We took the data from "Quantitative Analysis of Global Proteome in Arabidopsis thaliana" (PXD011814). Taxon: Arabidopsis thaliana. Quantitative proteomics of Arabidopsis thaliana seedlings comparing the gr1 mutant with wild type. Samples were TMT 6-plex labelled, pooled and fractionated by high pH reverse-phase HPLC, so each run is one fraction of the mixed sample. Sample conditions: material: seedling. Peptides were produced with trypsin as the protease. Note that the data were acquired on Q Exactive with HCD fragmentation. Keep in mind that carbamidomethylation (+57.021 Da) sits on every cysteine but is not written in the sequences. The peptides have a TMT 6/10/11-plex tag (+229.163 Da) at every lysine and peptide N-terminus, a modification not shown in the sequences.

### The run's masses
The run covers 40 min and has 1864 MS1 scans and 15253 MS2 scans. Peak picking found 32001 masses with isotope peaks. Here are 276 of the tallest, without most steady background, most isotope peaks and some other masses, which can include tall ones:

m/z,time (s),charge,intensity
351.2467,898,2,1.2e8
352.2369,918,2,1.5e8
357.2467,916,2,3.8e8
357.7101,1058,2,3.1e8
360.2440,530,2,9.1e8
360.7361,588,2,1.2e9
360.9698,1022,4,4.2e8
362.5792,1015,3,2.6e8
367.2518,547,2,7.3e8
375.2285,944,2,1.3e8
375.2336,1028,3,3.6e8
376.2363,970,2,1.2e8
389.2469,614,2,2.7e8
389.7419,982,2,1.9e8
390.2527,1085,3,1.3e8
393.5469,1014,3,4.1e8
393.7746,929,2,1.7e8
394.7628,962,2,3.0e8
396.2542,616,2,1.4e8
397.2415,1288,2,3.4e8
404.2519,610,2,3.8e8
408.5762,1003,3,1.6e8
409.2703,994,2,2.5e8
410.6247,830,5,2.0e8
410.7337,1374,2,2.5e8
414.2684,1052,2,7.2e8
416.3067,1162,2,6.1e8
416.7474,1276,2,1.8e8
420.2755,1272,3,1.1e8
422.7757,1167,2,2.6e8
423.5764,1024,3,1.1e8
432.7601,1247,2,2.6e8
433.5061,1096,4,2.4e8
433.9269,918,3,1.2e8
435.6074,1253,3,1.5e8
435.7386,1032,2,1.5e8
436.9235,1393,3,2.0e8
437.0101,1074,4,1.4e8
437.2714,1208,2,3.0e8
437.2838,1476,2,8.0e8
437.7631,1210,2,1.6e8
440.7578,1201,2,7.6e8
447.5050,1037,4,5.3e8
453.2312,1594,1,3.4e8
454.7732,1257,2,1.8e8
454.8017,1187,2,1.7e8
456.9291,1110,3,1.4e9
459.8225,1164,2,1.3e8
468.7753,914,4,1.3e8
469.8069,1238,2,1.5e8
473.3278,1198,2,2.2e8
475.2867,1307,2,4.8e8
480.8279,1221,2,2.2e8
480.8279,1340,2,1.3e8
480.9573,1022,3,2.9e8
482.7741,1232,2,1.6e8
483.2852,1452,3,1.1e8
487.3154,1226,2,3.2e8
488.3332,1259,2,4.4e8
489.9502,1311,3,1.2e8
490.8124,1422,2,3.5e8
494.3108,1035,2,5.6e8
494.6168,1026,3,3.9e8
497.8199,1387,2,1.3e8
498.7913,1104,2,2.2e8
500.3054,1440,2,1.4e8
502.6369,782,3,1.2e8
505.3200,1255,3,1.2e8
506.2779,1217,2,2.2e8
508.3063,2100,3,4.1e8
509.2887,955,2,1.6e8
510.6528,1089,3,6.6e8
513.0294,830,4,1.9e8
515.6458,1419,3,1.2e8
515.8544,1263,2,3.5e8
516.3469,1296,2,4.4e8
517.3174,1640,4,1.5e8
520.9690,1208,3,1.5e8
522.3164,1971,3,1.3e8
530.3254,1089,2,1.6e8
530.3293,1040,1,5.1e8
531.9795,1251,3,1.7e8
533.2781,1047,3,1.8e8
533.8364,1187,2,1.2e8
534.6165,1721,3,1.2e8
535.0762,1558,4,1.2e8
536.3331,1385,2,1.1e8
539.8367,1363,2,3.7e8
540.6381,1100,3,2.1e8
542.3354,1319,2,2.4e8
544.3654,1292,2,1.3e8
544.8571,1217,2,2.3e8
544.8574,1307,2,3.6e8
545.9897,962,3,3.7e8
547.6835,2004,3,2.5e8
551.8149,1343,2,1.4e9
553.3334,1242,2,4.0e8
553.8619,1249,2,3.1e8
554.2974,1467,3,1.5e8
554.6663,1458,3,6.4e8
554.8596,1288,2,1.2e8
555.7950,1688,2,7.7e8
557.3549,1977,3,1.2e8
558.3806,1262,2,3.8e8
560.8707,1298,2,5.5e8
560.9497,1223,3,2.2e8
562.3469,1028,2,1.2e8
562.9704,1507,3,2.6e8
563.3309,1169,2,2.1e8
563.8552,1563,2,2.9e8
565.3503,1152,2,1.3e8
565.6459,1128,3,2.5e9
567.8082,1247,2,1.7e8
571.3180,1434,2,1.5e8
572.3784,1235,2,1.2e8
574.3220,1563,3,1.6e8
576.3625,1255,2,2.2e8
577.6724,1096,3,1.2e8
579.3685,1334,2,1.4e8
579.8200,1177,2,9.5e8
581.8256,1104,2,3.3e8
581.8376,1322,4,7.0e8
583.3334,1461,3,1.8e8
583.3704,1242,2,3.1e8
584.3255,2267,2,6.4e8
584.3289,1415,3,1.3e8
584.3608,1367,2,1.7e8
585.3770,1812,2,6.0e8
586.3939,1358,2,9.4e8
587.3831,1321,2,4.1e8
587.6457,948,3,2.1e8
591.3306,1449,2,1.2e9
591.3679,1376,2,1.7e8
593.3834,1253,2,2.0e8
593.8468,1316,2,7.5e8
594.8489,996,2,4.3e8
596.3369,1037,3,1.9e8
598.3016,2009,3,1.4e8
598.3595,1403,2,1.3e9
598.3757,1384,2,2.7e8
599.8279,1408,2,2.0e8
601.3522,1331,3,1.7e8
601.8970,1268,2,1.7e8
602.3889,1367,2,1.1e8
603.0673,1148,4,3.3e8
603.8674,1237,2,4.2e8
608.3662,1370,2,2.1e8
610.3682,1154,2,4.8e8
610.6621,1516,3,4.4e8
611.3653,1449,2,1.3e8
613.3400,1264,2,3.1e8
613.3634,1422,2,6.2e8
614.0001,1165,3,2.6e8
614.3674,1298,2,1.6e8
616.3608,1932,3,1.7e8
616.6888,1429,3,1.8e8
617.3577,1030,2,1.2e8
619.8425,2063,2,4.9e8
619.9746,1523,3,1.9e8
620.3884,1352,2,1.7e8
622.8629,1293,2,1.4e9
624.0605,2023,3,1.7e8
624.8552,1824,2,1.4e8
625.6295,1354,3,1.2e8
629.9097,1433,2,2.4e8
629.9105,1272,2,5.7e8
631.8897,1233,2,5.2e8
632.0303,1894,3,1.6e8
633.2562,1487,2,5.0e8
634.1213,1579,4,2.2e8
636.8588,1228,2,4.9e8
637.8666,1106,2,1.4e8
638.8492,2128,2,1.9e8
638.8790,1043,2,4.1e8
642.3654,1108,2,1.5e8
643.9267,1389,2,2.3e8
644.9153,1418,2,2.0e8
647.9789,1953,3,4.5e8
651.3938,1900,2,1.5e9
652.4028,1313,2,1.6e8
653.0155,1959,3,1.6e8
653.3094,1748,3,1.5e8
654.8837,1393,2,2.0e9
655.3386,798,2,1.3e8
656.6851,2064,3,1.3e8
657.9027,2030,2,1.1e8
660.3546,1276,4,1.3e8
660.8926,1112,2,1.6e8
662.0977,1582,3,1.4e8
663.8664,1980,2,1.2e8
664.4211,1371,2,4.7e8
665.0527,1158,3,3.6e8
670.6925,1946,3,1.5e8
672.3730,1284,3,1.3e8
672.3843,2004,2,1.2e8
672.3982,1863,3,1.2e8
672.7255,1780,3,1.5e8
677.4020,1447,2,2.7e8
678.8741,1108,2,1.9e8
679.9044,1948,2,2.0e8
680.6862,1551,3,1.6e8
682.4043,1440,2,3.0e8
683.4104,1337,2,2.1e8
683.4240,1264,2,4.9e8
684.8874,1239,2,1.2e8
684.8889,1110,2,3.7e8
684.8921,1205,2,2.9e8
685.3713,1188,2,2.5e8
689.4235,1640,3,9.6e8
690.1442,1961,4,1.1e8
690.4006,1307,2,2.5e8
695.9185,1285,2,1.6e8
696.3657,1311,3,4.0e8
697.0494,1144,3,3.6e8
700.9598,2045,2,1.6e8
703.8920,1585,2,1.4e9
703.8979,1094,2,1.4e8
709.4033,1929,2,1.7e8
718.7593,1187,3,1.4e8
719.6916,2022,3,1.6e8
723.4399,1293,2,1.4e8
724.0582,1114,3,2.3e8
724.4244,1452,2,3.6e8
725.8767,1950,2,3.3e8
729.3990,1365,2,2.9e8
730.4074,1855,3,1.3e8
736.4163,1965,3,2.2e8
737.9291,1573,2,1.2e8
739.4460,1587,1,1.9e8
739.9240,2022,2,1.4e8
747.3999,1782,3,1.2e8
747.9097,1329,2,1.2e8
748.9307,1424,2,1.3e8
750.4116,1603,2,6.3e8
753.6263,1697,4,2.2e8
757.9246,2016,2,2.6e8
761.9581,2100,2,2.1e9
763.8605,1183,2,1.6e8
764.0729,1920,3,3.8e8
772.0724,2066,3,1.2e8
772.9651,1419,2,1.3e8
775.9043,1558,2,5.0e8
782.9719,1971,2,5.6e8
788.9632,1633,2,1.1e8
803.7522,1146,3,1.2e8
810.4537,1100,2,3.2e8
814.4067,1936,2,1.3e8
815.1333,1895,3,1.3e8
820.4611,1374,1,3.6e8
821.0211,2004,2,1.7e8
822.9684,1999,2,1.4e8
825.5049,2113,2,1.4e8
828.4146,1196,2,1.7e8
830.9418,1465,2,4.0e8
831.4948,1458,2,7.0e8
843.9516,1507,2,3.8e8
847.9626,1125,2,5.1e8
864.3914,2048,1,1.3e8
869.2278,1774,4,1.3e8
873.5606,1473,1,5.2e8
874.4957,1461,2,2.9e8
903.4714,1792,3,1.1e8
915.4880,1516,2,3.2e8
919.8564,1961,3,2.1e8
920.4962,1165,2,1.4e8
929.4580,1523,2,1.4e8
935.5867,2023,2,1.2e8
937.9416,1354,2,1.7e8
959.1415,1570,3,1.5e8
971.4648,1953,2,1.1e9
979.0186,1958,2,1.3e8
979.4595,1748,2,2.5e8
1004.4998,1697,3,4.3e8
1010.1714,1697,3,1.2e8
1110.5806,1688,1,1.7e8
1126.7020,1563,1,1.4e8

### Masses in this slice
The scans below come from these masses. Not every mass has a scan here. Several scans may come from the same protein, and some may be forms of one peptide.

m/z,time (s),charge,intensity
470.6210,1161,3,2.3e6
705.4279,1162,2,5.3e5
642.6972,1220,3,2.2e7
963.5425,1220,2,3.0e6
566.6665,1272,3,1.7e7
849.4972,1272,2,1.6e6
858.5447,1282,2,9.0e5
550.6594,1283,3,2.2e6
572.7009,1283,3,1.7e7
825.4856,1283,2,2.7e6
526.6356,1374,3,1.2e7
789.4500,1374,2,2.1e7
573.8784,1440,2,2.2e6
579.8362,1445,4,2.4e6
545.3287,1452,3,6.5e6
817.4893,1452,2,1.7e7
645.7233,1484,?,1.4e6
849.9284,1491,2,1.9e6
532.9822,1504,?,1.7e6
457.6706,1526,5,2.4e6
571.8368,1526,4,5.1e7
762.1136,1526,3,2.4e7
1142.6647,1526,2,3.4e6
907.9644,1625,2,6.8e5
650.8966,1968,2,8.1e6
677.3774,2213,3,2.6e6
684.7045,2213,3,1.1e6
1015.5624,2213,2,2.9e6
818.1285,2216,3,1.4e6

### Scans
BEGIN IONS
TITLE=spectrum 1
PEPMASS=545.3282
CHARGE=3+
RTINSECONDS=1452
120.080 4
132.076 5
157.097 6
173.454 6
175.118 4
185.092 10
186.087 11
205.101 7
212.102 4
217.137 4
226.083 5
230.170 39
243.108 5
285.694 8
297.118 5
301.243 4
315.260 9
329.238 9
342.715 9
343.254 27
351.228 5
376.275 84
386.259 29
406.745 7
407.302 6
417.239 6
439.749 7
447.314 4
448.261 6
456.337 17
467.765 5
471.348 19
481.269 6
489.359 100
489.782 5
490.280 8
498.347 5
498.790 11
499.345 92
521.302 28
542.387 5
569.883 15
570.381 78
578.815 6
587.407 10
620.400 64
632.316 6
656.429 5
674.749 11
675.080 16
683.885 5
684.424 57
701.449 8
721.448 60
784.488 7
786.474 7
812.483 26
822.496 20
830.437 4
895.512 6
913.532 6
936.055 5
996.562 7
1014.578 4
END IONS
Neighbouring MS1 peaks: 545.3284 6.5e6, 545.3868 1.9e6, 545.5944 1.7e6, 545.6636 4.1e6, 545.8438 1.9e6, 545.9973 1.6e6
Possible peptides:
1) VGIANQTTMLK, 0.99
Source protein: 4-hydroxy-3-methylbut-2-enyl diphosphate reductase, chloroplastic (ISPH, Q94B35)
Labelled peaks:
186.087 → int(AN)
230.170 → intact tag
243.108 → int(NQ)
301.243 → a1
329.238 → b1
376.275 → y1
386.259 → b2
471.348 → a3
489.359 → y2
499.345 → b3
542.387 → a4
570.381 → b4
620.400 → y3
656.429 → a5
684.424 → b5
721.448 → y4
784.488 → a6
812.483 → b6
822.496 → y5
895.512 → b7-H2O
913.532 → b7
996.562 → b8-H2O
1014.578 → b8

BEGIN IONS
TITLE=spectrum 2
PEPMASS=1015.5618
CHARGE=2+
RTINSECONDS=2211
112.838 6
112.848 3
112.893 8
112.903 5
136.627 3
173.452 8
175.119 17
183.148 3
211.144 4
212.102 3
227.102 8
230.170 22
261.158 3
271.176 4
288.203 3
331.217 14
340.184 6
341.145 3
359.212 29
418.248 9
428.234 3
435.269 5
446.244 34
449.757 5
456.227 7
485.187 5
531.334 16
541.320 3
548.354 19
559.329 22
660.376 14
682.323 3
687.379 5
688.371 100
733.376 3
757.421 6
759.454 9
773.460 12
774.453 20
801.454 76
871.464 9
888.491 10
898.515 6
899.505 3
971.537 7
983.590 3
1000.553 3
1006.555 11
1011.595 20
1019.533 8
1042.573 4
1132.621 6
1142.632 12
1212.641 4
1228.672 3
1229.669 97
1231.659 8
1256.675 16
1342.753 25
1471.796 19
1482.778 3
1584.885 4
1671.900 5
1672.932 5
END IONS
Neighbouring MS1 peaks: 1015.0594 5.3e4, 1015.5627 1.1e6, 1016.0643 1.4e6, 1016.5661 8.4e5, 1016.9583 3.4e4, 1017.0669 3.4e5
Possible peptides:
1) ESIELPLMNPELFLR, 0.99
Source protein: 26S proteasome regulatory subunit 10B homolog A (RPT4A, Q9SEI3) (or a close relative)
Labelled peaks:
175.119 → y1
183.148 → int(LP-CO)
211.144 → int(LP)
212.102 → int(NP)
227.102 → int(PE)
230.170 → intact tag
261.158 → int(LF)
271.176 → y2-NH3
288.203 → y2
331.217 → a1
340.184 → int(ELP)
341.145 → int(NPE)
359.212 → b1
418.248 → a2
428.234 → b2-H2O
435.269 → y3
446.244 → b2
456.227 → int(PLMN)
531.334 → a3
541.320 → b3-H2O
548.354 → y4
559.329 → b3
660.376 → y5-NH3
682.323 → int(PLMNPE)
688.371 → b4
757.421 → y6-NH3
773.460 → a5
774.453 → y6
801.454 → b5
871.464 → y7-NH3
888.491 → y7
898.515 → b6
983.590 → a7
1006.555 → prec-H2O^2+
1011.595 → b7
1019.533 → y8
1132.621 → y9
1142.632 → b8
1212.641 → y10-NH3
1228.672 → a9
1229.669 → y10
1256.675 → b9
1342.753 → y11
1471.796 → y12
1482.778 → b11
1584.885 → y13
1671.900 → y14

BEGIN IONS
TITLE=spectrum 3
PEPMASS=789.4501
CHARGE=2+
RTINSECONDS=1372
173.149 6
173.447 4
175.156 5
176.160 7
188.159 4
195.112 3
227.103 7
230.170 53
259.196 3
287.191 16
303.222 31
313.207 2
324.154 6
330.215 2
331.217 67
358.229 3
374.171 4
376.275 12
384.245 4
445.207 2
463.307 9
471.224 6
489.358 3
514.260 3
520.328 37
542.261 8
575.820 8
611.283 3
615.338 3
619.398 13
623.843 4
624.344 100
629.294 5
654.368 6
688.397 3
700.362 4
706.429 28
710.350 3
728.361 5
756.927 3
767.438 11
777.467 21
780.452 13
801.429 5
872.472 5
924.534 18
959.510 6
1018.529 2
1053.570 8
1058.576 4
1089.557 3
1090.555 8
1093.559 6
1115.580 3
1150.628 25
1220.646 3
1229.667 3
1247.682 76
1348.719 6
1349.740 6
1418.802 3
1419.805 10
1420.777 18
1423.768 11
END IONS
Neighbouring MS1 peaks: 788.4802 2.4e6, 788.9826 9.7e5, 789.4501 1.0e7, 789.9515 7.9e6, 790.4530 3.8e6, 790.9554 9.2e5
Possible peptides:
1) TPPEFASVGSK, 0.99
Source protein: Glutathione S-transferase DHAR2 (DHAR2, Q9FRL8)
Labelled peaks:
195.112 → int(PP)
227.103 → int(PE)
230.170 → intact tag
303.222 → a1
324.154 → int(PPE)
331.217 → b1
374.171 → int(PEF)
376.275 → y1
445.207 → int(PEFA)
463.307 → y2
471.224 → int(PPEF)
520.328 → y3
542.261 → int(PPEFA)
575.820 → y9^2+
615.338 → y10-H2O^2+
619.398 → y4
624.344 → y10^2+
629.294 → int(PPEFAS)
654.368 → b4
706.429 → y5
777.467 → y6
780.452 → prec-H2O^2+
801.429 → b5
872.472 → b6
924.534 → y7
959.510 → b7
1053.570 → y8
1058.576 → b8
1150.628 → y9
1229.667 → y10-H2O
1247.682 → y10

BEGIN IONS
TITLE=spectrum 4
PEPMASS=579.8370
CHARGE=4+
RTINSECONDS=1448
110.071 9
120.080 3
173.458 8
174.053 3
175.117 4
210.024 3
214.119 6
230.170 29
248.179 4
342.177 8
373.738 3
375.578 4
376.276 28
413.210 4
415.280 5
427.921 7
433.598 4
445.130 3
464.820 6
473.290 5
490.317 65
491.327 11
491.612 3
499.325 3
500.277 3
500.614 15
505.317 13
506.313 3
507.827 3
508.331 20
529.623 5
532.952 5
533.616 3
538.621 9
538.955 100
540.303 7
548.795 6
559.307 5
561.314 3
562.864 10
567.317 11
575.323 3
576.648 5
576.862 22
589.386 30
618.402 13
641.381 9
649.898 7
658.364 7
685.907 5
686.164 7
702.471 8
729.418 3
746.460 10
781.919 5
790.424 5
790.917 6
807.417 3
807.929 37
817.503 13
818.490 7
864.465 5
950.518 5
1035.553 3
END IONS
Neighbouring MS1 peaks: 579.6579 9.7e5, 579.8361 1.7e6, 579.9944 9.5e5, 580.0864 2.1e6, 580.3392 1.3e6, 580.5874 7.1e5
Possible peptides:
1) IKEVSHEW[Dioxidation]DLVNK, 0.90
Source protein: Heat shock protein 90-2 (HSP90-2, P55737) (or a close relative)
Labelled peaks:
110.071 → immonium H
214.119 → int(VN)
230.170 → intact tag
376.276 → y1
415.280 → b3^2+
427.921 → b7^3+
464.820 → b4^2+
473.290 → y2-NH3
490.317 → y2
499.325 → b5-H2O^2+
500.614 → b8^3+
508.331 → b5^2+
538.955 → b9^3+
575.323 → prec-H2O^4+
576.648 → b10^3+
576.862 → b6^2+
589.386 → y3
641.381 → b7^2+
702.471 → y4
807.929 → b9^2+
817.503 → y5
864.465 → b10^2+
1035.553 → y6

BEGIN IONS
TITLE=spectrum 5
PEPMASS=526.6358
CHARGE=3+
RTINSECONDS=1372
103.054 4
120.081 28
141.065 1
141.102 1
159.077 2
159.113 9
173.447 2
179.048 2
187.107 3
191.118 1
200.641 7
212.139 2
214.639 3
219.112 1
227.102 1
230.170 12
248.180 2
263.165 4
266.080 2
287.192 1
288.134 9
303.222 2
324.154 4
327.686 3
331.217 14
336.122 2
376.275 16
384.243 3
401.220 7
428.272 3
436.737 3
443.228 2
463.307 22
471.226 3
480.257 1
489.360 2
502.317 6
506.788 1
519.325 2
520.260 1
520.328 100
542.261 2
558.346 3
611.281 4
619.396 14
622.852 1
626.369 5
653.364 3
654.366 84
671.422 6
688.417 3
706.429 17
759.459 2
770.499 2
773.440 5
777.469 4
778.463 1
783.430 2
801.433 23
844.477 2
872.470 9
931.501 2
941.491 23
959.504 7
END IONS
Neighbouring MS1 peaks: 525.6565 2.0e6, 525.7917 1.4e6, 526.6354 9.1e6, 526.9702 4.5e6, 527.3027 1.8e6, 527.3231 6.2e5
The same neutral mass as scan 3, in a different charge state and at about the same time. Shared peaks include that scan's b6, b7, y1, y2, y3, y4, y5 and y6.
Possible peptides:
1) TPPEFASVGSK, 0.99
Source protein: Glutathione S-transferase DHAR2 (DHAR2, Q9FRL8)
Labelled peaks:
120.081 → immonium F
141.065 → int(AS-H2O)
159.077 → int(AS)
159.113 → int(SV-CO)
187.107 → int(SV)
191.118 → int(FA-CO)
219.112 → int(FA)
227.102 → int(PE)
230.170 → intact tag
303.222 → a1
324.154 → int(PPE)
331.217 → b1
376.275 → y1
428.272 → b2
463.307 → y2
471.226 → int(PPEF)
502.317 → y3-H2O
520.328 → y3
542.261 → int(PPEFA)
619.396 → y4
626.369 → a4
654.366 → b4
688.417 → y5-H2O
706.429 → y5
759.459 → y6-H2O
773.440 → a5
777.469 → y6
783.430 → b5-H2O
801.433 → b5
844.477 → a6
872.470 → b6
931.501 → a7
941.491 → b7-H2O
959.504 → b7

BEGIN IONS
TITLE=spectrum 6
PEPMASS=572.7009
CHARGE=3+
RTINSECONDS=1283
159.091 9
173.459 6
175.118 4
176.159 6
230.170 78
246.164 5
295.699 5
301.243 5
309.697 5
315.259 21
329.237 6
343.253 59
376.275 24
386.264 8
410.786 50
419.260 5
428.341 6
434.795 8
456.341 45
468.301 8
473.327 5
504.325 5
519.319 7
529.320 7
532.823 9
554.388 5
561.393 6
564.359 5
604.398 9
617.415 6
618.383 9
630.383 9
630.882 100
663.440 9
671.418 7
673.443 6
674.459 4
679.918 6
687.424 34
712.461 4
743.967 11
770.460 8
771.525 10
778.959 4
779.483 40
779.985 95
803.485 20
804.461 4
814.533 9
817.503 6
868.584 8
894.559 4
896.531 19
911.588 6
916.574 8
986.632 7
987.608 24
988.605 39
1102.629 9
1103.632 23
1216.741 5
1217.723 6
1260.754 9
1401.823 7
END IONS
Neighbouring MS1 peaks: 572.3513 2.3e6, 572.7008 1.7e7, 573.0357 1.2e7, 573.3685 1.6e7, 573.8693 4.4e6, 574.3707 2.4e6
Possible peptides:
1) IIPVEDSKK, 0.99
Source protein: 4-hydroxy-3-methylbut-2-enyl diphosphate reductase, chloroplastic (ISPH, Q94B35)
Labelled peaks:
230.170 → intact tag
315.259 → a1
343.253 → b1
376.275 → y1
410.786 → y3^2+
428.341 → a2
456.341 → b2
468.301 → y4^2+
532.823 → y5^2+
630.882 → y7^2+
687.424 → y8^2+
896.531 → b6
1260.754 → y7

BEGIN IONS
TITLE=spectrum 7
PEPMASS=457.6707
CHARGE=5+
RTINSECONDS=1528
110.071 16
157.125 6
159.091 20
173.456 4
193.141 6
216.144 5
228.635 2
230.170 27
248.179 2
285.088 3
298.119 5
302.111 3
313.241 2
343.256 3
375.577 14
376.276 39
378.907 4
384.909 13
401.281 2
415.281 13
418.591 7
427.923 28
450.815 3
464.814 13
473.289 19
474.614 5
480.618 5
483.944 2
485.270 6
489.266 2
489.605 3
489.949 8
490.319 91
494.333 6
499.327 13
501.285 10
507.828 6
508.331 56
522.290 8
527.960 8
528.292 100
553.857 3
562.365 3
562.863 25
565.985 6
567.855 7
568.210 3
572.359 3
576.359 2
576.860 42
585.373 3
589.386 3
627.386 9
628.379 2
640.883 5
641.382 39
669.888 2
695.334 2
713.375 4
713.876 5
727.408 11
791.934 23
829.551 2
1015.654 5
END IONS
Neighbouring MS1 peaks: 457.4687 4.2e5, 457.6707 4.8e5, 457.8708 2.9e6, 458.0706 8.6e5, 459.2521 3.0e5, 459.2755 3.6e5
Relative to scan 4, this peptide measures about 32.00 Da lighter. The peaks in common include that scan's b4^2+, b5^2+, b6^2+, b7^2+, b7^3+, y1, y2 and y3. Shifted by that mass, divided by the ion's charge: scan 4's b8^3+ to 489.949, b9^2+ to 791.934, b9^3+ to 528.292, b10^3+ to 565.985.
Possible peptides:
1) IKEVSHEWDLVNK, 0.99
Source protein: Heat shock protein 90-2 (HSP90-2, P55737) (or a close relative)
Labelled peaks:
110.071 → immonium H
159.091 → immonium W
230.170 → intact tag
302.111 → int(WD)
343.256 → b1
376.276 → y1
384.909 → b6^3+
415.281 → b3^2+
427.923 → b7^3+
464.814 → b4^2+
473.289 → y2-NH3
489.949 → b8^3+
490.319 → y2
499.327 → b5-H2O^2+
508.331 → b5^2+
528.292 → b9^3+
565.985 → b10^3+
567.855 → b6-H2O^2+
572.359 → y3-NH3
576.860 → b6^2+
589.386 → y3
641.382 → b7^2+
791.934 → b9^2+
829.551 → b3
1015.654 → b5

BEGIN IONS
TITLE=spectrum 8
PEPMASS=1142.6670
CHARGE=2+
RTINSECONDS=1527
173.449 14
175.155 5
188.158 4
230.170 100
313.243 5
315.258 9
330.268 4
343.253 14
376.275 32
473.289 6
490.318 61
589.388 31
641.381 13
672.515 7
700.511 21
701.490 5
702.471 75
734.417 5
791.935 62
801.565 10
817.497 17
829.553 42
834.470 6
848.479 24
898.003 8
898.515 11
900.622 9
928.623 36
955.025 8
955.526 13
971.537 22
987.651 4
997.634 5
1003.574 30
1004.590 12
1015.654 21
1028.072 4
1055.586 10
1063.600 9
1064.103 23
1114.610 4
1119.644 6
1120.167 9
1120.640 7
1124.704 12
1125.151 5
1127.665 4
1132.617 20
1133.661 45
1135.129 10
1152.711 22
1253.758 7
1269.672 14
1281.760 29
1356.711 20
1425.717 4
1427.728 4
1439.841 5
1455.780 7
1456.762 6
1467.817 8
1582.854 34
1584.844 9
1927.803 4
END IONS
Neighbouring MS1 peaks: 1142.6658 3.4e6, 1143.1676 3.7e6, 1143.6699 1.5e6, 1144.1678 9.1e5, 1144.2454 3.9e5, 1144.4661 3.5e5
Same neutral mass as scan 7, in a different charge state and at about the same time. Recurring here: scan 7's b1, b3, b5, b7^2+, b9^2+, y1, y2 and y3.
Possible peptides:
1) IKEVSHEWDLVNK, 0.99
Source protein: Heat shock protein 90-2 (HSP90-2, P55737) (or a close relative)
Labelled peaks:
230.170 → intact tag
315.258 → a1
343.253 → b1
376.275 → y1
473.289 → y2-NH3
490.318 → y2
589.388 → y3
641.381 → b7^2+
672.515 → a2
700.511 → b2
702.471 → y4
734.417 → b8^2+
791.935 → b9^2+
801.565 → a3
817.497 → y5
829.553 → b3
848.479 → b10^2+
898.003 → b11^2+
900.622 → a4
928.623 → b4
955.025 → b12^2+
955.526 → b12^2+ 13C
971.537 → y12^2+
997.634 → b5-H2O
1003.574 → y6
1015.654 → b5
1114.610 → y7-H2O
1132.617 → y7
1133.661 → prec-H2O^2+
1152.711 → b6
1253.758 → a7
1269.672 → y8
1281.760 → b7
1356.711 → y9
1439.841 → a8
1455.780 → y10
1467.817 → b8
1582.854 → b9

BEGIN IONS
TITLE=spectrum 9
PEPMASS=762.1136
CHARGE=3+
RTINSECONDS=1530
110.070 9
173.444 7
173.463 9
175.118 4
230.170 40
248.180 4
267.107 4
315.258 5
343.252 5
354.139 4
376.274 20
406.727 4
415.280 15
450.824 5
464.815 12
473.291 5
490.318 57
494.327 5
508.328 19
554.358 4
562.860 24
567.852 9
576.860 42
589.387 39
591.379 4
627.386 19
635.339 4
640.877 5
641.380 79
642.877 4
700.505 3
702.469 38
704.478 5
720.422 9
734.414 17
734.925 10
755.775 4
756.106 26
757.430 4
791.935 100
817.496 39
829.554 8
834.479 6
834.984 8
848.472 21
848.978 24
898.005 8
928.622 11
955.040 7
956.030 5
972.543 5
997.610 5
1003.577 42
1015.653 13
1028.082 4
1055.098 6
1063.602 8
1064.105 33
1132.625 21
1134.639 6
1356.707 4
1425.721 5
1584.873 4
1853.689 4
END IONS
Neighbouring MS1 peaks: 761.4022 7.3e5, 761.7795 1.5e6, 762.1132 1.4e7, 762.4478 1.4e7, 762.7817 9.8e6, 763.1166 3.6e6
Same neutral mass as scan 8, in a different charge state and at about the same time. Shared peaks include scan 8's y1, y2, y3, y4, y5, y6, y7 and y9.
Possible peptides:
1) IKEVSHEWDLVNK, 0.99
Source protein: Heat shock protein 90-2 (HSP90-2, P55737) (or a close relative)
Labelled peaks:
110.070 → immonium H
230.170 → intact tag
267.107 → int(HE)
315.258 → a1
343.252 → b1
354.139 → int(SHE)
376.274 → y1
415.280 → b3^2+
464.815 → b4^2+
473.291 → y2-NH3
490.318 → y2
508.328 → b5^2+
567.852 → b6-H2O^2+
576.860 → b6^2+
589.387 → y3
635.339 → y8^2+
641.380 → b7^2+
700.505 → b2
702.469 → y4
734.414 → b8^2+
756.106 → prec-H2O^3+
791.935 → b9^2+
817.496 → y5
829.554 → b3
848.472 → b10^2+
848.978 → b10^2+ 13C
898.005 → b11^2+
928.622 → b4
955.040 → b12^2+
1003.577 → y6
1015.653 → b5
1132.625 → y7
1356.707 → y9

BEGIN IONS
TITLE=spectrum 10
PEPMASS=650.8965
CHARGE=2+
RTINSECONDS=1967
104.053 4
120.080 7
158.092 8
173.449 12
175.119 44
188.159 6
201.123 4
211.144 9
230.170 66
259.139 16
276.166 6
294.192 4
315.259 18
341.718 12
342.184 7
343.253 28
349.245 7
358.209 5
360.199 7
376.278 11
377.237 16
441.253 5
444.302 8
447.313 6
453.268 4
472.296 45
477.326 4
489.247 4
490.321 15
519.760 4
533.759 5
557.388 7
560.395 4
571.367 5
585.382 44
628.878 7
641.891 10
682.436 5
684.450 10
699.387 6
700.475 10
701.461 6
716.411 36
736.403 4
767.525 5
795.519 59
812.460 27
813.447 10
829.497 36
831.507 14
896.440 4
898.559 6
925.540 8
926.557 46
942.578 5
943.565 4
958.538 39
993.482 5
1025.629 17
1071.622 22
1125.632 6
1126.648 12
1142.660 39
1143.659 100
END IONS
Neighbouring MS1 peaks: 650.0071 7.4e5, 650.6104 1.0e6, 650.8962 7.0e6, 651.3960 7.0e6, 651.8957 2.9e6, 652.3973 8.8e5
Possible peptides:
1) LELPLMVTR, 0.99
Source protein: Monofunctional riboflavin biosynthesis protein RIBA 2, chloroplastic (RIBA2, Q6NLQ7)
Labelled peaks:
104.053 → immonium M
158.092 → y1-NH3
175.119 → y1
201.123 → int(VT)
211.144 → int(LP)
230.170 → intact tag
259.139 → y2-NH3
276.166 → y2
315.259 → a1
342.184 → int(PLM)
343.253 → b1
358.209 → y3-NH3
441.253 → int(PLMV)
444.302 → a2
453.268 → int(ELPL)
472.296 → b2
489.247 → y4-NH3
557.388 → a3
585.382 → b3
641.891 → prec-H2O^2+
682.436 → b4
699.387 → y6-NH3
716.411 → y6
767.525 → a5
795.519 → b5
812.460 → y7-NH3
829.497 → y7
898.559 → a6
926.557 → b6
958.538 → y8
1025.629 → b7

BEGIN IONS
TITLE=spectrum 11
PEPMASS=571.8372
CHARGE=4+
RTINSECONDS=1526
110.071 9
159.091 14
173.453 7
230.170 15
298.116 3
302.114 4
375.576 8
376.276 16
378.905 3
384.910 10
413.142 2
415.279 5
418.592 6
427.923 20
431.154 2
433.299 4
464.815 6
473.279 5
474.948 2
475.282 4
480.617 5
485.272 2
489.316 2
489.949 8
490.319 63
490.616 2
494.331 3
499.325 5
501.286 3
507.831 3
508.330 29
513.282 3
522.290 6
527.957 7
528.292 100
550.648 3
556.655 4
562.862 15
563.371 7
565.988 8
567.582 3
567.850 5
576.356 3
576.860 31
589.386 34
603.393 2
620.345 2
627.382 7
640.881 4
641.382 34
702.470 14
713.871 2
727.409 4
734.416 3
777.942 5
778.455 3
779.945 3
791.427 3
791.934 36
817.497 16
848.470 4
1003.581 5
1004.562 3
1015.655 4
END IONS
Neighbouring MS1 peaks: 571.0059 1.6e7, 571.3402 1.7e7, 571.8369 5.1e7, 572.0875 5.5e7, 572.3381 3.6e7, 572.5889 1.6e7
Same neutral mass as scan 8, in a different charge state and at about the same time. Shared peaks include scan 8's b9^2+, b10^2+, y1, y2, y3, y4, y5 and y6.
Possible peptides:
1) IKEVSHEWDLVNK, 0.99
Source protein: Heat shock protein 90-2 (HSP90-2, P55737) (or a close relative)
Labelled peaks:
110.071 → immonium H
159.091 → immonium W
230.170 → intact tag
302.114 → int(WD)
376.276 → y1
384.910 → b6^3+
413.142 → int(EWD-H2O)
415.279 → b3^2+
427.923 → b7^3+
431.154 → int(EWD)
464.815 → b4^2+
489.949 → b8^3+
490.319 → y2
499.325 → b5-H2O^2+
508.330 → b5^2+
528.292 → b9^3+
565.988 → b10^3+
567.582 → prec-NH3^4+
567.850 → b6-H2O^2+
576.860 → b6^2+
589.386 → y3
641.382 → b7^2+
702.470 → y4
734.416 → b8^2+
791.934 → b9^2+
817.497 → y5
848.470 → b10^2+
1003.581 → y6
1015.655 → b5

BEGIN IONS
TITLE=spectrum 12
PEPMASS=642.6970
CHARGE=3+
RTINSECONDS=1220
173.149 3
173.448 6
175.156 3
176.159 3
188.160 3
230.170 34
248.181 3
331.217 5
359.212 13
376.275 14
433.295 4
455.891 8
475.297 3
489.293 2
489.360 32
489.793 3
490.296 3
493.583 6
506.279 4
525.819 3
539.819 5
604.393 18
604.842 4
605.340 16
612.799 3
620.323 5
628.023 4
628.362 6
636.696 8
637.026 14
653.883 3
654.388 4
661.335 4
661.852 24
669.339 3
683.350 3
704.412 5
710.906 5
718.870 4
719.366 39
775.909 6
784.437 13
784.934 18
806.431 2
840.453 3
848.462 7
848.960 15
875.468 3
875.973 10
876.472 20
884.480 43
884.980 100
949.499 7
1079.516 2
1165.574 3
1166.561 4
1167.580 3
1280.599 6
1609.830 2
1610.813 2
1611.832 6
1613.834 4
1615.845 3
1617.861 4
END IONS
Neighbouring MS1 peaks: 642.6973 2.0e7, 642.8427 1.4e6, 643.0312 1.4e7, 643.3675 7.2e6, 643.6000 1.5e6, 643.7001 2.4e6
Possible peptides:
1) EFNKTEDDLK, 0.99
Source protein: 26S proteasome regulatory subunit 10B homolog A (RPT4A, Q9SEI3) (or a close relative)
Labelled peaks:
230.170 → intact tag
331.217 → a1
359.212 → b1
376.275 → y1
489.293 → b4^2+
489.360 → y2
506.279 → b2
539.819 → b5^2+
620.323 → b3
636.696 → prec-H2O^3+
637.026 → prec-NH3^3+
653.883 → y7^2+
654.388 → y7^2+ 13C
661.852 → b7^2+
710.906 → y8^2+
719.366 → b8^2+
775.909 → b9^2+
784.437 → y9^2+
784.934 → y9^2+ 13C
848.462 → y5
949.499 → y6

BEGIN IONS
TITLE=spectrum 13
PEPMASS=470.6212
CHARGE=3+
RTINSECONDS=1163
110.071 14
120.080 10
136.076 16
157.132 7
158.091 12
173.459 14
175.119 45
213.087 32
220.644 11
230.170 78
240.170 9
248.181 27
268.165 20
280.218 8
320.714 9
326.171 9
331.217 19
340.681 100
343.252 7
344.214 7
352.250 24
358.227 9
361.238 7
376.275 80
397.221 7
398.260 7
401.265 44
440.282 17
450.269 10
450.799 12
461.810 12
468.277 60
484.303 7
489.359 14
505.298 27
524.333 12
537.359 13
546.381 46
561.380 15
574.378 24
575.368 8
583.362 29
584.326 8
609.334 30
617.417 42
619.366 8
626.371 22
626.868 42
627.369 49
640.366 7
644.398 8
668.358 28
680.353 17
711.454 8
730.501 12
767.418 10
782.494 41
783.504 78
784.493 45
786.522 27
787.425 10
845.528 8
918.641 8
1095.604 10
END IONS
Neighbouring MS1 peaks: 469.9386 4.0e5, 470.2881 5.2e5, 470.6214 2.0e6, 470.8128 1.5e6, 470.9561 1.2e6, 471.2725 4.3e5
Possible peptides:
1) THPDLAGLK, 0.99
Source protein: Cytochrome b5 domain-containing protein RLF (RLF, Q9LXD1)
Labelled peaks:
110.071 → immonium H
230.170 → intact tag
326.171 → int(PDL)
331.217 → b1
340.681 → b4^2+
376.275 → y1
397.221 → b5^2+
440.282 → a2
450.269 → b2-H2O
468.277 → b2
489.359 → y2
546.381 → y3
617.417 → y4
680.353 → b4
730.501 → y5
845.528 → y6

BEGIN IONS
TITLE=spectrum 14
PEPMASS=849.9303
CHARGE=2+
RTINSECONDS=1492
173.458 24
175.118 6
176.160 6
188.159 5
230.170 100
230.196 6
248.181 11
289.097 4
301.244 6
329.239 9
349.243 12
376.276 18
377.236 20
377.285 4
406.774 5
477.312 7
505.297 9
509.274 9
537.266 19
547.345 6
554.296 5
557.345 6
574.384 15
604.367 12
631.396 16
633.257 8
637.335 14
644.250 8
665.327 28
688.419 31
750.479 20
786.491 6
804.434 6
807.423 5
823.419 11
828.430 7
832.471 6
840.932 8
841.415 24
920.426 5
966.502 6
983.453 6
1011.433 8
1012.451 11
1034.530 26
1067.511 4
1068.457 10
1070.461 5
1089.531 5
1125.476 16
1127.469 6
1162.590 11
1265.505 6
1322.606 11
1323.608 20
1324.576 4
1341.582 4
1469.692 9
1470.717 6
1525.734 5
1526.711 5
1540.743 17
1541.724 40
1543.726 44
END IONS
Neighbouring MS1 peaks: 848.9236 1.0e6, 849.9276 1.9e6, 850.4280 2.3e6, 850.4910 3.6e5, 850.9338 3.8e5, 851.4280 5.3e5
Possible peptides:
1) FCQWCGGPTK, 0.99
Source protein: Nudix hydrolase 23, chloroplastic (NUDT23, P93740)
Labelled peaks:
230.170 → intact tag
349.243 → a1
376.276 → y1
377.236 → b1
509.274 → a2
537.266 → b2
557.345 → y3-NH3
574.384 → y3
631.396 → y4
637.335 → a3
665.327 → b3
688.419 → y5
840.932 → prec-H2O^2+
841.415 → prec-NH3^2+
1011.433 → b5
1034.530 → y7
1068.457 → b6
1125.476 → b7
1162.590 → y8
1322.606 → y9

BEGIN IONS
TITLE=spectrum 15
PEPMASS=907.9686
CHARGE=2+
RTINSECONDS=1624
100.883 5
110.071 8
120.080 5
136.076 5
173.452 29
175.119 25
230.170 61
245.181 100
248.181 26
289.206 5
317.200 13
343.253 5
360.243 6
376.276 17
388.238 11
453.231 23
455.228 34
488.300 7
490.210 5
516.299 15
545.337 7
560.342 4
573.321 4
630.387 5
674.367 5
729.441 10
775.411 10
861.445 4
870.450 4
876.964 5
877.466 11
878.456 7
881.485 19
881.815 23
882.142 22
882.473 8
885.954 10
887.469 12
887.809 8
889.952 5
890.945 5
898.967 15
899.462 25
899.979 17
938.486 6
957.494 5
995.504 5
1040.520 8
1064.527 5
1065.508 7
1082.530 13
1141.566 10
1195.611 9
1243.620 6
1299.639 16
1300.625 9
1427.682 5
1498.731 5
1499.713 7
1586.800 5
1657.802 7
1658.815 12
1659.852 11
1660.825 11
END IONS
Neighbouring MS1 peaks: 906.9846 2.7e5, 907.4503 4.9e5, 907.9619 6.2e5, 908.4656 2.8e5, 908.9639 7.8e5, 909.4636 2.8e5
Possible peptides:
1) SAQGTTYGSLLNSMR, 0.99
Source protein: Metacaspase-1 (AMC1, Q7XJE6)
Labelled peaks:
136.076 → immonium Y
175.119 → y1
230.170 → intact tag
289.206 → a1
317.200 → b1
360.243 → a2
388.238 → b2
488.300 → a3
490.210 → y4-NH3
516.299 → b3
573.321 → b4
674.367 → b5
775.411 → b6
877.466 → y8
898.967 → prec-H2O^2+
899.462 → prec-NH3^2+
938.486 → b7
995.504 → b8
1040.520 → y9
1064.527 → b9-H2O
1065.508 → b9-NH3
1082.530 → b9
1141.566 → y10
1195.611 → b10
1299.639 → y12
1427.682 → y13
1498.731 → y14

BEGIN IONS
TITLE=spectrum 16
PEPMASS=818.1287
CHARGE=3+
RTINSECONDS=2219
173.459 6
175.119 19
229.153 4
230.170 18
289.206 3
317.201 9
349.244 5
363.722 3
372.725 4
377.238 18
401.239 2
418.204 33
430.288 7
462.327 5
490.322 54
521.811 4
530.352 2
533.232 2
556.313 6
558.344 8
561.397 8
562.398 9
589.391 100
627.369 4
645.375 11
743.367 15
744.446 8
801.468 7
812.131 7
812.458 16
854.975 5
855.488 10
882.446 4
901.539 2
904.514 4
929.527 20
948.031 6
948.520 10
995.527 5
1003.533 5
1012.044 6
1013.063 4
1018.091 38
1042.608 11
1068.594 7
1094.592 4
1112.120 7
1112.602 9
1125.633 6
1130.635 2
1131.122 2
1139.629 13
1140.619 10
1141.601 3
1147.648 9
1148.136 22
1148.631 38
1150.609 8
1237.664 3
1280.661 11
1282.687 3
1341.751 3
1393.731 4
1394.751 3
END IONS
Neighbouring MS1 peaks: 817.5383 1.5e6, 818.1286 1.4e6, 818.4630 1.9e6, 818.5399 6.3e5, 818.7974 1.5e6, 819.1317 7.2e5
Possible peptides:
1) SLQSVGQIIGEVLRPLDNER, 0.99
Source protein: 26S proteasome regulatory subunit 10B homolog A (RPT4A, Q9SEI3) (or a close relative)
Labelled peaks:
175.119 → y1
230.170 → intact tag
289.206 → a1
317.201 → b1
418.204 → y3
430.288 → b2
530.352 → a3
533.232 → y4
556.313 → y9^2+
558.344 → b3
627.369 → b4-H2O
645.375 → b4
743.367 → y6
744.446 → b5
801.468 → b6
812.131 → prec-H2O^3+
812.458 → prec-NH3^3+
854.975 → y15^2+
882.446 → y7-NH3
904.514 → y16^2+
929.527 → b7
948.031 → y17^2+
995.527 → y8-NH3
1003.533 → y18-NH3^2+
1012.044 → y18^2+
1018.091 → b17^2+
1042.608 → b8
1068.594 → y19^2+
1094.592 → y9-NH3
1130.635 → b19-H2O^2+
1131.122 → b19-NH3^2+
1139.629 → b19^2+
1280.661 → y11-NH3
1341.751 → b11
1393.731 → y12-NH3

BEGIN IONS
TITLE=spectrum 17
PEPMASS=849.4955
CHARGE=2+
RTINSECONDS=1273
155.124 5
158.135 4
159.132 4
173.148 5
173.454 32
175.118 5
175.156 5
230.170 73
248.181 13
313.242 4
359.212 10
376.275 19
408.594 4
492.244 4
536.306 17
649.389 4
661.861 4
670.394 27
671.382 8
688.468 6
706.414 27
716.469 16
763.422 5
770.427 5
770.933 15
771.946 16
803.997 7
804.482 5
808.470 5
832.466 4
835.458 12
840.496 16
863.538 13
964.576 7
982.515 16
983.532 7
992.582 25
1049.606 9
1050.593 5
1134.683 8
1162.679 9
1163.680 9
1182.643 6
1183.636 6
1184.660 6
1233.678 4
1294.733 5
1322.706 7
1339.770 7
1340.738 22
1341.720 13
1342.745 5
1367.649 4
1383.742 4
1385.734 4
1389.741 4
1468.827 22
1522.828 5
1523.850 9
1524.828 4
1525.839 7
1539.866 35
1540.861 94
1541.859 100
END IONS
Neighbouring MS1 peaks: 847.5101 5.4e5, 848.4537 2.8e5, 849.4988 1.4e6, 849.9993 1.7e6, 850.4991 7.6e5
Possible peptides:
1) EKFEGLCK, 0.99
Source protein: Heat shock protein 90-2 (HSP90-2, P55737) (or a close relative)
Labelled peaks:
230.170 → intact tag
359.212 → b1
376.275 → y1
536.306 → y2
649.389 → y3
661.861 → b7^2+
670.394 → y7^2+
688.468 → a2
706.414 → y4
716.469 → b2
835.458 → y5
840.496 → prec-H2O^2+
863.538 → b3
982.515 → y6
992.582 → b4
1049.606 → b5
1134.683 → a6
1162.679 → b6
1163.680 → b6 13C
1322.706 → b7
1339.770 → y7

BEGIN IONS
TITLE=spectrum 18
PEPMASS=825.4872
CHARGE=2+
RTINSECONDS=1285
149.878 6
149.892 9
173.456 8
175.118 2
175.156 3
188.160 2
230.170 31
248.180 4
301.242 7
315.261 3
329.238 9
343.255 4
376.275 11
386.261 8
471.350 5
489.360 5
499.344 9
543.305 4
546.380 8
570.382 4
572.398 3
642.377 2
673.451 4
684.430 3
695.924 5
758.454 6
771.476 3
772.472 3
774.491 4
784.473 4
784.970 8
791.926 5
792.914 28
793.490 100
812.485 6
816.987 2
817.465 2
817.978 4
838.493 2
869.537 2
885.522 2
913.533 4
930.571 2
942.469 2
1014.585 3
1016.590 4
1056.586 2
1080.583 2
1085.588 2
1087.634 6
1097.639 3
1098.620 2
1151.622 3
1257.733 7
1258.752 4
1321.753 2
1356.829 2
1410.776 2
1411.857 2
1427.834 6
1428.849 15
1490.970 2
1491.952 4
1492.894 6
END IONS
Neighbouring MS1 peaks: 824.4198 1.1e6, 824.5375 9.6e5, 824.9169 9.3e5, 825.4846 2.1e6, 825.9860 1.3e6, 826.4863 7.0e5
Against scan 1, this peptide measures about 16.00 Da heavier. The peaks in common include scan 1's b3, b4, b5, b6, b7, b8, y1 and y2. Moved by the same mass: scan 1's y5 to 838.493.
Possible peptides:
1) VGIANQTTM[Oxidation]LK, 0.99
Source protein: 4-hydroxy-3-methylbut-2-enyl diphosphate reductase, chloroplastic (ISPH, Q94B35)
Labelled peaks:
230.170 → intact tag
301.242 → a1
329.238 → b1
376.275 → y1
386.261 → b2
471.350 → a3
489.360 → y2
499.344 → b3
570.382 → b4
572.398 → y3-CH4SO
684.430 → b5
774.491 → y5-CH4SO
793.490 → prec-CH4SO^2+
812.485 → b6
816.987 → prec-NH3^2+
838.493 → y5
913.533 → b7
1014.585 → b8
1016.590 → y7-CH4SO
1080.583 → y7
1087.634 → y8-CH4SO
1151.622 → y8
1257.733 → y10-CH4SO
1321.753 → y10

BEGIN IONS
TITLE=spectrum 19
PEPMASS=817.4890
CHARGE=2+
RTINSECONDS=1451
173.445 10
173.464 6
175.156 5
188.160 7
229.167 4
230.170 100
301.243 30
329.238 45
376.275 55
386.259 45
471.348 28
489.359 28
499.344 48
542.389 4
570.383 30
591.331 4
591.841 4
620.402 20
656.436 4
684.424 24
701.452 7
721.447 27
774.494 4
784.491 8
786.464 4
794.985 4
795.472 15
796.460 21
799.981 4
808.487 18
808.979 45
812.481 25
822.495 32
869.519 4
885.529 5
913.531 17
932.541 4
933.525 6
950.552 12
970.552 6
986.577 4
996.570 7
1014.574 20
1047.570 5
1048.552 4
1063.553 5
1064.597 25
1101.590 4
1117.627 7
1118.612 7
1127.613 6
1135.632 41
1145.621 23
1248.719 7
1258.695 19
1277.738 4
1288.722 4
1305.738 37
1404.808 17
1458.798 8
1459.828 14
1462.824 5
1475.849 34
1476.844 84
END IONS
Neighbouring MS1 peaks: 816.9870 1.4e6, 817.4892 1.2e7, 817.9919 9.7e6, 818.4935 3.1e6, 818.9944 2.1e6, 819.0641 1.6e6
The same neutral mass as scan 1, in a different charge state and at about the same time. Shared peaks include that scan's b6, b7, b8, y1, y2, y3, y4 and y5.
Possible peptides:
1) VGIANQTTMLK, 0.99
Source protein: 4-hydroxy-3-methylbut-2-enyl diphosphate reductase, chloroplastic (ISPH, Q94B35)
Labelled peaks:
230.170 → intact tag
301.243 → a1
329.238 → b1
376.275 → y1
386.259 → b2
471.348 → a3
489.359 → y2
499.344 → b3
542.389 → a4
570.383 → b4
620.402 → y3
684.424 → b5
721.447 → y4
784.491 → a6
808.487 → prec-H2O^2+
808.979 → prec-NH3^2+
812.481 → b6
822.495 → y5
885.529 → a7
913.531 → b7
932.541 → y6-H2O
933.525 → y6-NH3
950.552 → y6
986.577 → a8
996.570 → b8-H2O
1014.574 → b8
1047.570 → y7-NH3
1064.597 → y7
1117.627 → y8-H2O
1118.612 → y8-NH3
1127.613 → b9-H2O
1135.632 → y8
1145.621 → b9
1248.719 → y9
1258.695 → b10
1288.722 → y10-NH3
1305.738 → y10

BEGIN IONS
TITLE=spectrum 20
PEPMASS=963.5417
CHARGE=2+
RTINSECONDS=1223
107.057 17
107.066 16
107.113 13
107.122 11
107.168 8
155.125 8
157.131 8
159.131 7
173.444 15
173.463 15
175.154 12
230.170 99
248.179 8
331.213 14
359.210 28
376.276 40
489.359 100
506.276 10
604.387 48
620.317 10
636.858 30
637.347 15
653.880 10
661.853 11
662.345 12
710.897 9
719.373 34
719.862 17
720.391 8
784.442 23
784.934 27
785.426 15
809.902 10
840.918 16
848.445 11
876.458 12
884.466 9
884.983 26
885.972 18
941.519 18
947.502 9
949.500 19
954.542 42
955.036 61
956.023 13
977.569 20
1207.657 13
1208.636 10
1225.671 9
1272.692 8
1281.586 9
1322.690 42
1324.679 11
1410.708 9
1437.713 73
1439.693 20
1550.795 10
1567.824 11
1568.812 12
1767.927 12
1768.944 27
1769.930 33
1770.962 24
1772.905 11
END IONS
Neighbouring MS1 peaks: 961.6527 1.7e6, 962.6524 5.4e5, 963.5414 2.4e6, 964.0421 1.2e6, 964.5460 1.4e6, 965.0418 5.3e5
Same neutral mass as scan 12, in a different charge state and at about the same time. The peaks in common include scan 12's b8^2+, y1, y2, y5, y6, y7^2+, y8^2+ and y9^2+.
Possible peptides:
1) EFNKTEDDLK, 0.99
Source protein: 26S proteasome regulatory subunit 10B homolog A (RPT4A, Q9SEI3) (or a close relative)
Labelled peaks:
230.170 → intact tag
331.213 → a1
359.210 → b1
376.276 → y1
489.359 → y2
506.276 → b2
604.387 → y3
620.317 → b3
653.880 → y7^2+
661.853 → b7^2+
710.897 → y8^2+
719.373 → b8^2+
784.442 → y9^2+
848.445 → y5
949.500 → y6
954.542 → prec-H2O^2+
955.036 → prec-NH3^2+
977.569 → b4
1207.657 → b6
1322.690 → b7
1437.713 → b8
1550.795 → b9

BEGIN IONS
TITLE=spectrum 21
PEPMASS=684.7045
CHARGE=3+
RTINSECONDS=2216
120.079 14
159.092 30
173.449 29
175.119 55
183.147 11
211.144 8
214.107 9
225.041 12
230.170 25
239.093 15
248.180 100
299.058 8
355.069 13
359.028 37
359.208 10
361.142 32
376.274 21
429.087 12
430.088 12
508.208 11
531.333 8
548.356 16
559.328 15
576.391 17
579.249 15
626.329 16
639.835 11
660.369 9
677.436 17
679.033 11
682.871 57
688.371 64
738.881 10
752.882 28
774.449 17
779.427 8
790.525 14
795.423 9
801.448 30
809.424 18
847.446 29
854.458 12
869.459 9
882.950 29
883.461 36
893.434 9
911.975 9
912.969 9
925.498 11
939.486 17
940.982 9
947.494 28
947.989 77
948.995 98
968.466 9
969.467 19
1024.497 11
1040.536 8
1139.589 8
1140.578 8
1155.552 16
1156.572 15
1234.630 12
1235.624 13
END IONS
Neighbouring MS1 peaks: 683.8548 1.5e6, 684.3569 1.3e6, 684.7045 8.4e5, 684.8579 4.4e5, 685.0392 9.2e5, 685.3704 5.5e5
Possible peptides:
1) ESIELPLMNPELFLR with a sodium ion in place of a proton (+21.982 Da) (unlocalised), 0.40
Source protein: 26S proteasome regulatory subunit 10B homolog A (RPT4A, Q9SEI3) (or a close relative), if the peptide is right
Labelled peaks:
120.079 → immonium F
175.119 → y1
230.170 → intact tag
359.208 → b1
531.333 → a3
548.356 → y4
559.328 → b3
626.329 → y10^2+
679.033 → prec-NH3^3+
682.871 → y11^2+
688.371 → b4
738.881 → y12-NH3^2+
795.423 → y13-NH3^2+
801.448 → b5
847.446 → y14^2+
1024.497 → y8-NH3
1234.630 → y10-NH3
1235.624 → y10-NH3 13C

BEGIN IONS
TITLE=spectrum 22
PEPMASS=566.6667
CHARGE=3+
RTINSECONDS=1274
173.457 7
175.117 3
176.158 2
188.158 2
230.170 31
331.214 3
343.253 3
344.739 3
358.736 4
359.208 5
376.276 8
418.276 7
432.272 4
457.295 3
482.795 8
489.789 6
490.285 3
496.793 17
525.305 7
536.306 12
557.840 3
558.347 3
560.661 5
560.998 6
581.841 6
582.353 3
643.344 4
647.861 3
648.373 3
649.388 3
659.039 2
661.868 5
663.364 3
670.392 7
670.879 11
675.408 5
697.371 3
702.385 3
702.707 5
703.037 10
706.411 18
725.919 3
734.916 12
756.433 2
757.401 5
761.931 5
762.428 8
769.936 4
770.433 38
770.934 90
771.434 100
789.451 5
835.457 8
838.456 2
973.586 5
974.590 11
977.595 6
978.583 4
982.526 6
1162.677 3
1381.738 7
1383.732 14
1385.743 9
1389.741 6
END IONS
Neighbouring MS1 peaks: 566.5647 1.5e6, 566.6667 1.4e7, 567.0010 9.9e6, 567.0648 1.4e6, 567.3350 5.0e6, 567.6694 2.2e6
Same neutral mass as scan 17, in a different charge state and at about the same time. Recurring here: that scan's b7^2+, y1, y2, y3, y4, y5, y6 and y7^2+.
Possible peptides:
1) EKFEGLCK, 0.99
Source protein: Heat shock protein 90-2 (HSP90-2, P55737) (or a close relative)
Labelled peaks:
230.170 → intact tag
331.214 → a1
358.736 → b2^2+
359.208 → b1
376.276 → y1
432.272 → b3^2+
496.793 → b4^2+
525.305 → b5^2+
536.306 → y2
560.661 → prec-H2O^3+
560.998 → prec-NH3^3+
581.841 → b6^2+
649.388 → y3
661.868 → b7^2+
670.392 → y7^2+
706.411 → y4
835.457 → y5
974.590 → b4-H2O
982.526 → y6
1162.677 → b6

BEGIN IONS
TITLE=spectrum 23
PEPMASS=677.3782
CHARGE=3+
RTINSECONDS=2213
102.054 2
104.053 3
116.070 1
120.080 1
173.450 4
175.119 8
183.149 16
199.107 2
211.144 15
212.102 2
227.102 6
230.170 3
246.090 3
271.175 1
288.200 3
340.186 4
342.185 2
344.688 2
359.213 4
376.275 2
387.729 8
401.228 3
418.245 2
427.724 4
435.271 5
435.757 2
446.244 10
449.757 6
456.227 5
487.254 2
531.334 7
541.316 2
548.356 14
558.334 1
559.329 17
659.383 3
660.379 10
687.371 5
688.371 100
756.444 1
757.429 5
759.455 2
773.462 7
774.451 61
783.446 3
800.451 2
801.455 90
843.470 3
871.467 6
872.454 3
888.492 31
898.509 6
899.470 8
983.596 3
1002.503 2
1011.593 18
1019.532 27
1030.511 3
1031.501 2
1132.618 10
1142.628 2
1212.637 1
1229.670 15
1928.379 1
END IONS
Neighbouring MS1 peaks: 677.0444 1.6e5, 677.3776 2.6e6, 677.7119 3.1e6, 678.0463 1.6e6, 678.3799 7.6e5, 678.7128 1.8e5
Same neutral mass as scan 2, in a different charge state and at about the same time. Recurring here: scan 2's y2, y3, y4, y6, y7, y8, y9 and y10.
Possible peptides:
1) ESIELPLMNPELFLR, 0.99
Source protein: 26S proteasome regulatory subunit 10B homolog A (RPT4A, Q9SEI3) (or a close relative)
Labelled peaks:
102.054 → immonium E
104.053 → immonium M
120.080 → immonium F
175.119 → y1
183.149 → int(LP-CO)
199.107 → int(PE-CO)
211.144 → int(LP)
212.102 → int(NP)
227.102 → int(PE)
230.170 → intact tag
246.090 → int(MN)
271.175 → y2-NH3
288.200 → y2
340.186 → int(ELP)
342.185 → int(PLM)
359.213 → b1
387.729 → y6^2+
435.271 → y3
446.244 → b2
456.227 → int(PLMN)
487.254 → int(PELF)
531.334 → a3
541.316 → b3-H2O
548.356 → y4
559.329 → b3
659.383 → y5-H2O
660.379 → a4
688.371 → b4
756.444 → y6-H2O
757.429 → y6-NH3
773.462 → a5
774.451 → y6
783.446 → b5-H2O
801.455 → b5
871.467 → y7-NH3
888.492 → y7
898.509 → b6
983.596 → a7
1002.503 → y8-NH3
1011.593 → b7
1019.532 → y8
1132.618 → y9
1142.628 → b8
1212.637 → y10-NH3
1229.670 → y10

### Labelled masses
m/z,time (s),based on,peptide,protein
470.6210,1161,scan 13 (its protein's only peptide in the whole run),THPDLAGLK,RLF (rests on one peptide)
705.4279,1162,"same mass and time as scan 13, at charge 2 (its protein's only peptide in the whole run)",THPDLAGLK,RLF (rests on one peptide)
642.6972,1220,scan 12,EFNKTEDDLK,RPT4A (or a close relative)
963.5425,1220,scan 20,EFNKTEDDLK,RPT4A (or a close relative)
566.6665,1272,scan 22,EKFEGLCK,HSP90-2 (or a close relative)
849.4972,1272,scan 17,EKFEGLCK,HSP90-2 (or a close relative)
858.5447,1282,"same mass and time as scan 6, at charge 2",IIPVEDSKK,ISPH
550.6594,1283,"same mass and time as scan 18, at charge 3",VGIANQTTM[Oxidation]LK,ISPH
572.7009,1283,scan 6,IIPVEDSKK,ISPH
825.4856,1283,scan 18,VGIANQTTM[Oxidation]LK,ISPH
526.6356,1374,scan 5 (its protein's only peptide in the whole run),TPPEFASVGSK,DHAR2 (rests on one peptide)
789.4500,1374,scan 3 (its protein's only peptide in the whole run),TPPEFASVGSK,DHAR2 (rests on one peptide)
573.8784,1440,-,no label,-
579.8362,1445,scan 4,IKEVSHEW[Dioxidation]DLVNK,HSP90-2 (or a close relative)
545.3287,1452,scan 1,VGIANQTTMLK,ISPH
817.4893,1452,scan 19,VGIANQTTMLK,ISPH
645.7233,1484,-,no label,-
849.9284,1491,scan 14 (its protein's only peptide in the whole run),FCQWCGGPTK,NUDT23 (rests on one peptide)
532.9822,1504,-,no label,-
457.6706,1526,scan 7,IKEVSHEWDLVNK,HSP90-2 (or a close relative)
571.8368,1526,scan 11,IKEVSHEWDLVNK,HSP90-2 (or a close relative)
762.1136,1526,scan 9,IKEVSHEWDLVNK,HSP90-2 (or a close relative)
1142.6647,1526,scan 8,IKEVSHEWDLVNK,HSP90-2 (or a close relative)
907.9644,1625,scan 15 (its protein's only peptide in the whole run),SAQGTTYGSLLNSMR,AMC1 (rests on one peptide)
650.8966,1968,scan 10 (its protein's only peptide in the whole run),LELPLMVTR,RIBA2 (rests on one peptide)
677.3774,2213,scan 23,ESIELPLMNPELFLR,RPT4A (or a close relative)
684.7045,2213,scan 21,ESIELPLMNPELFLR + a sodium ion in place of a proton (+21.982 Da) (site open) (only a guess),"RPT4A (or a close relative), if the peptide is right"
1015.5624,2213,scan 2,ESIELPLMNPELFLR,RPT4A (or a close relative)
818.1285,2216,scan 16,SLQSVGQIIGEVLRPLDNER,RPT4A (or a close relative)

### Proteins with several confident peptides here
- Scans 1, 6, 18 and 19: 2 peptides of 4-hydroxy-3-methylbut-2-enyl diphosphate reductase, chloroplastic (ISPH, Q94B35). These scans cover residues 167-175 and 306-316 of its 466 residues.
- Scans 2, 12, 16, 20 and 23: 3 peptides of 26S proteasome regulatory subunit 10B homolog A (RPT4A, Q9SEI3). These scans cover residues 45-74 and 153-167 of its 399 residues. Each could also come from a close relative. Scan 21 may belong here too.
- Scans 4, 7, 8, 9, 11, 17 and 22: 2 peptides of Heat shock protein 90-2 (HSP90-2, P55737). These scans cover residues 251-263 and 537-544 of its 699 residues. Each could also come from a close relative.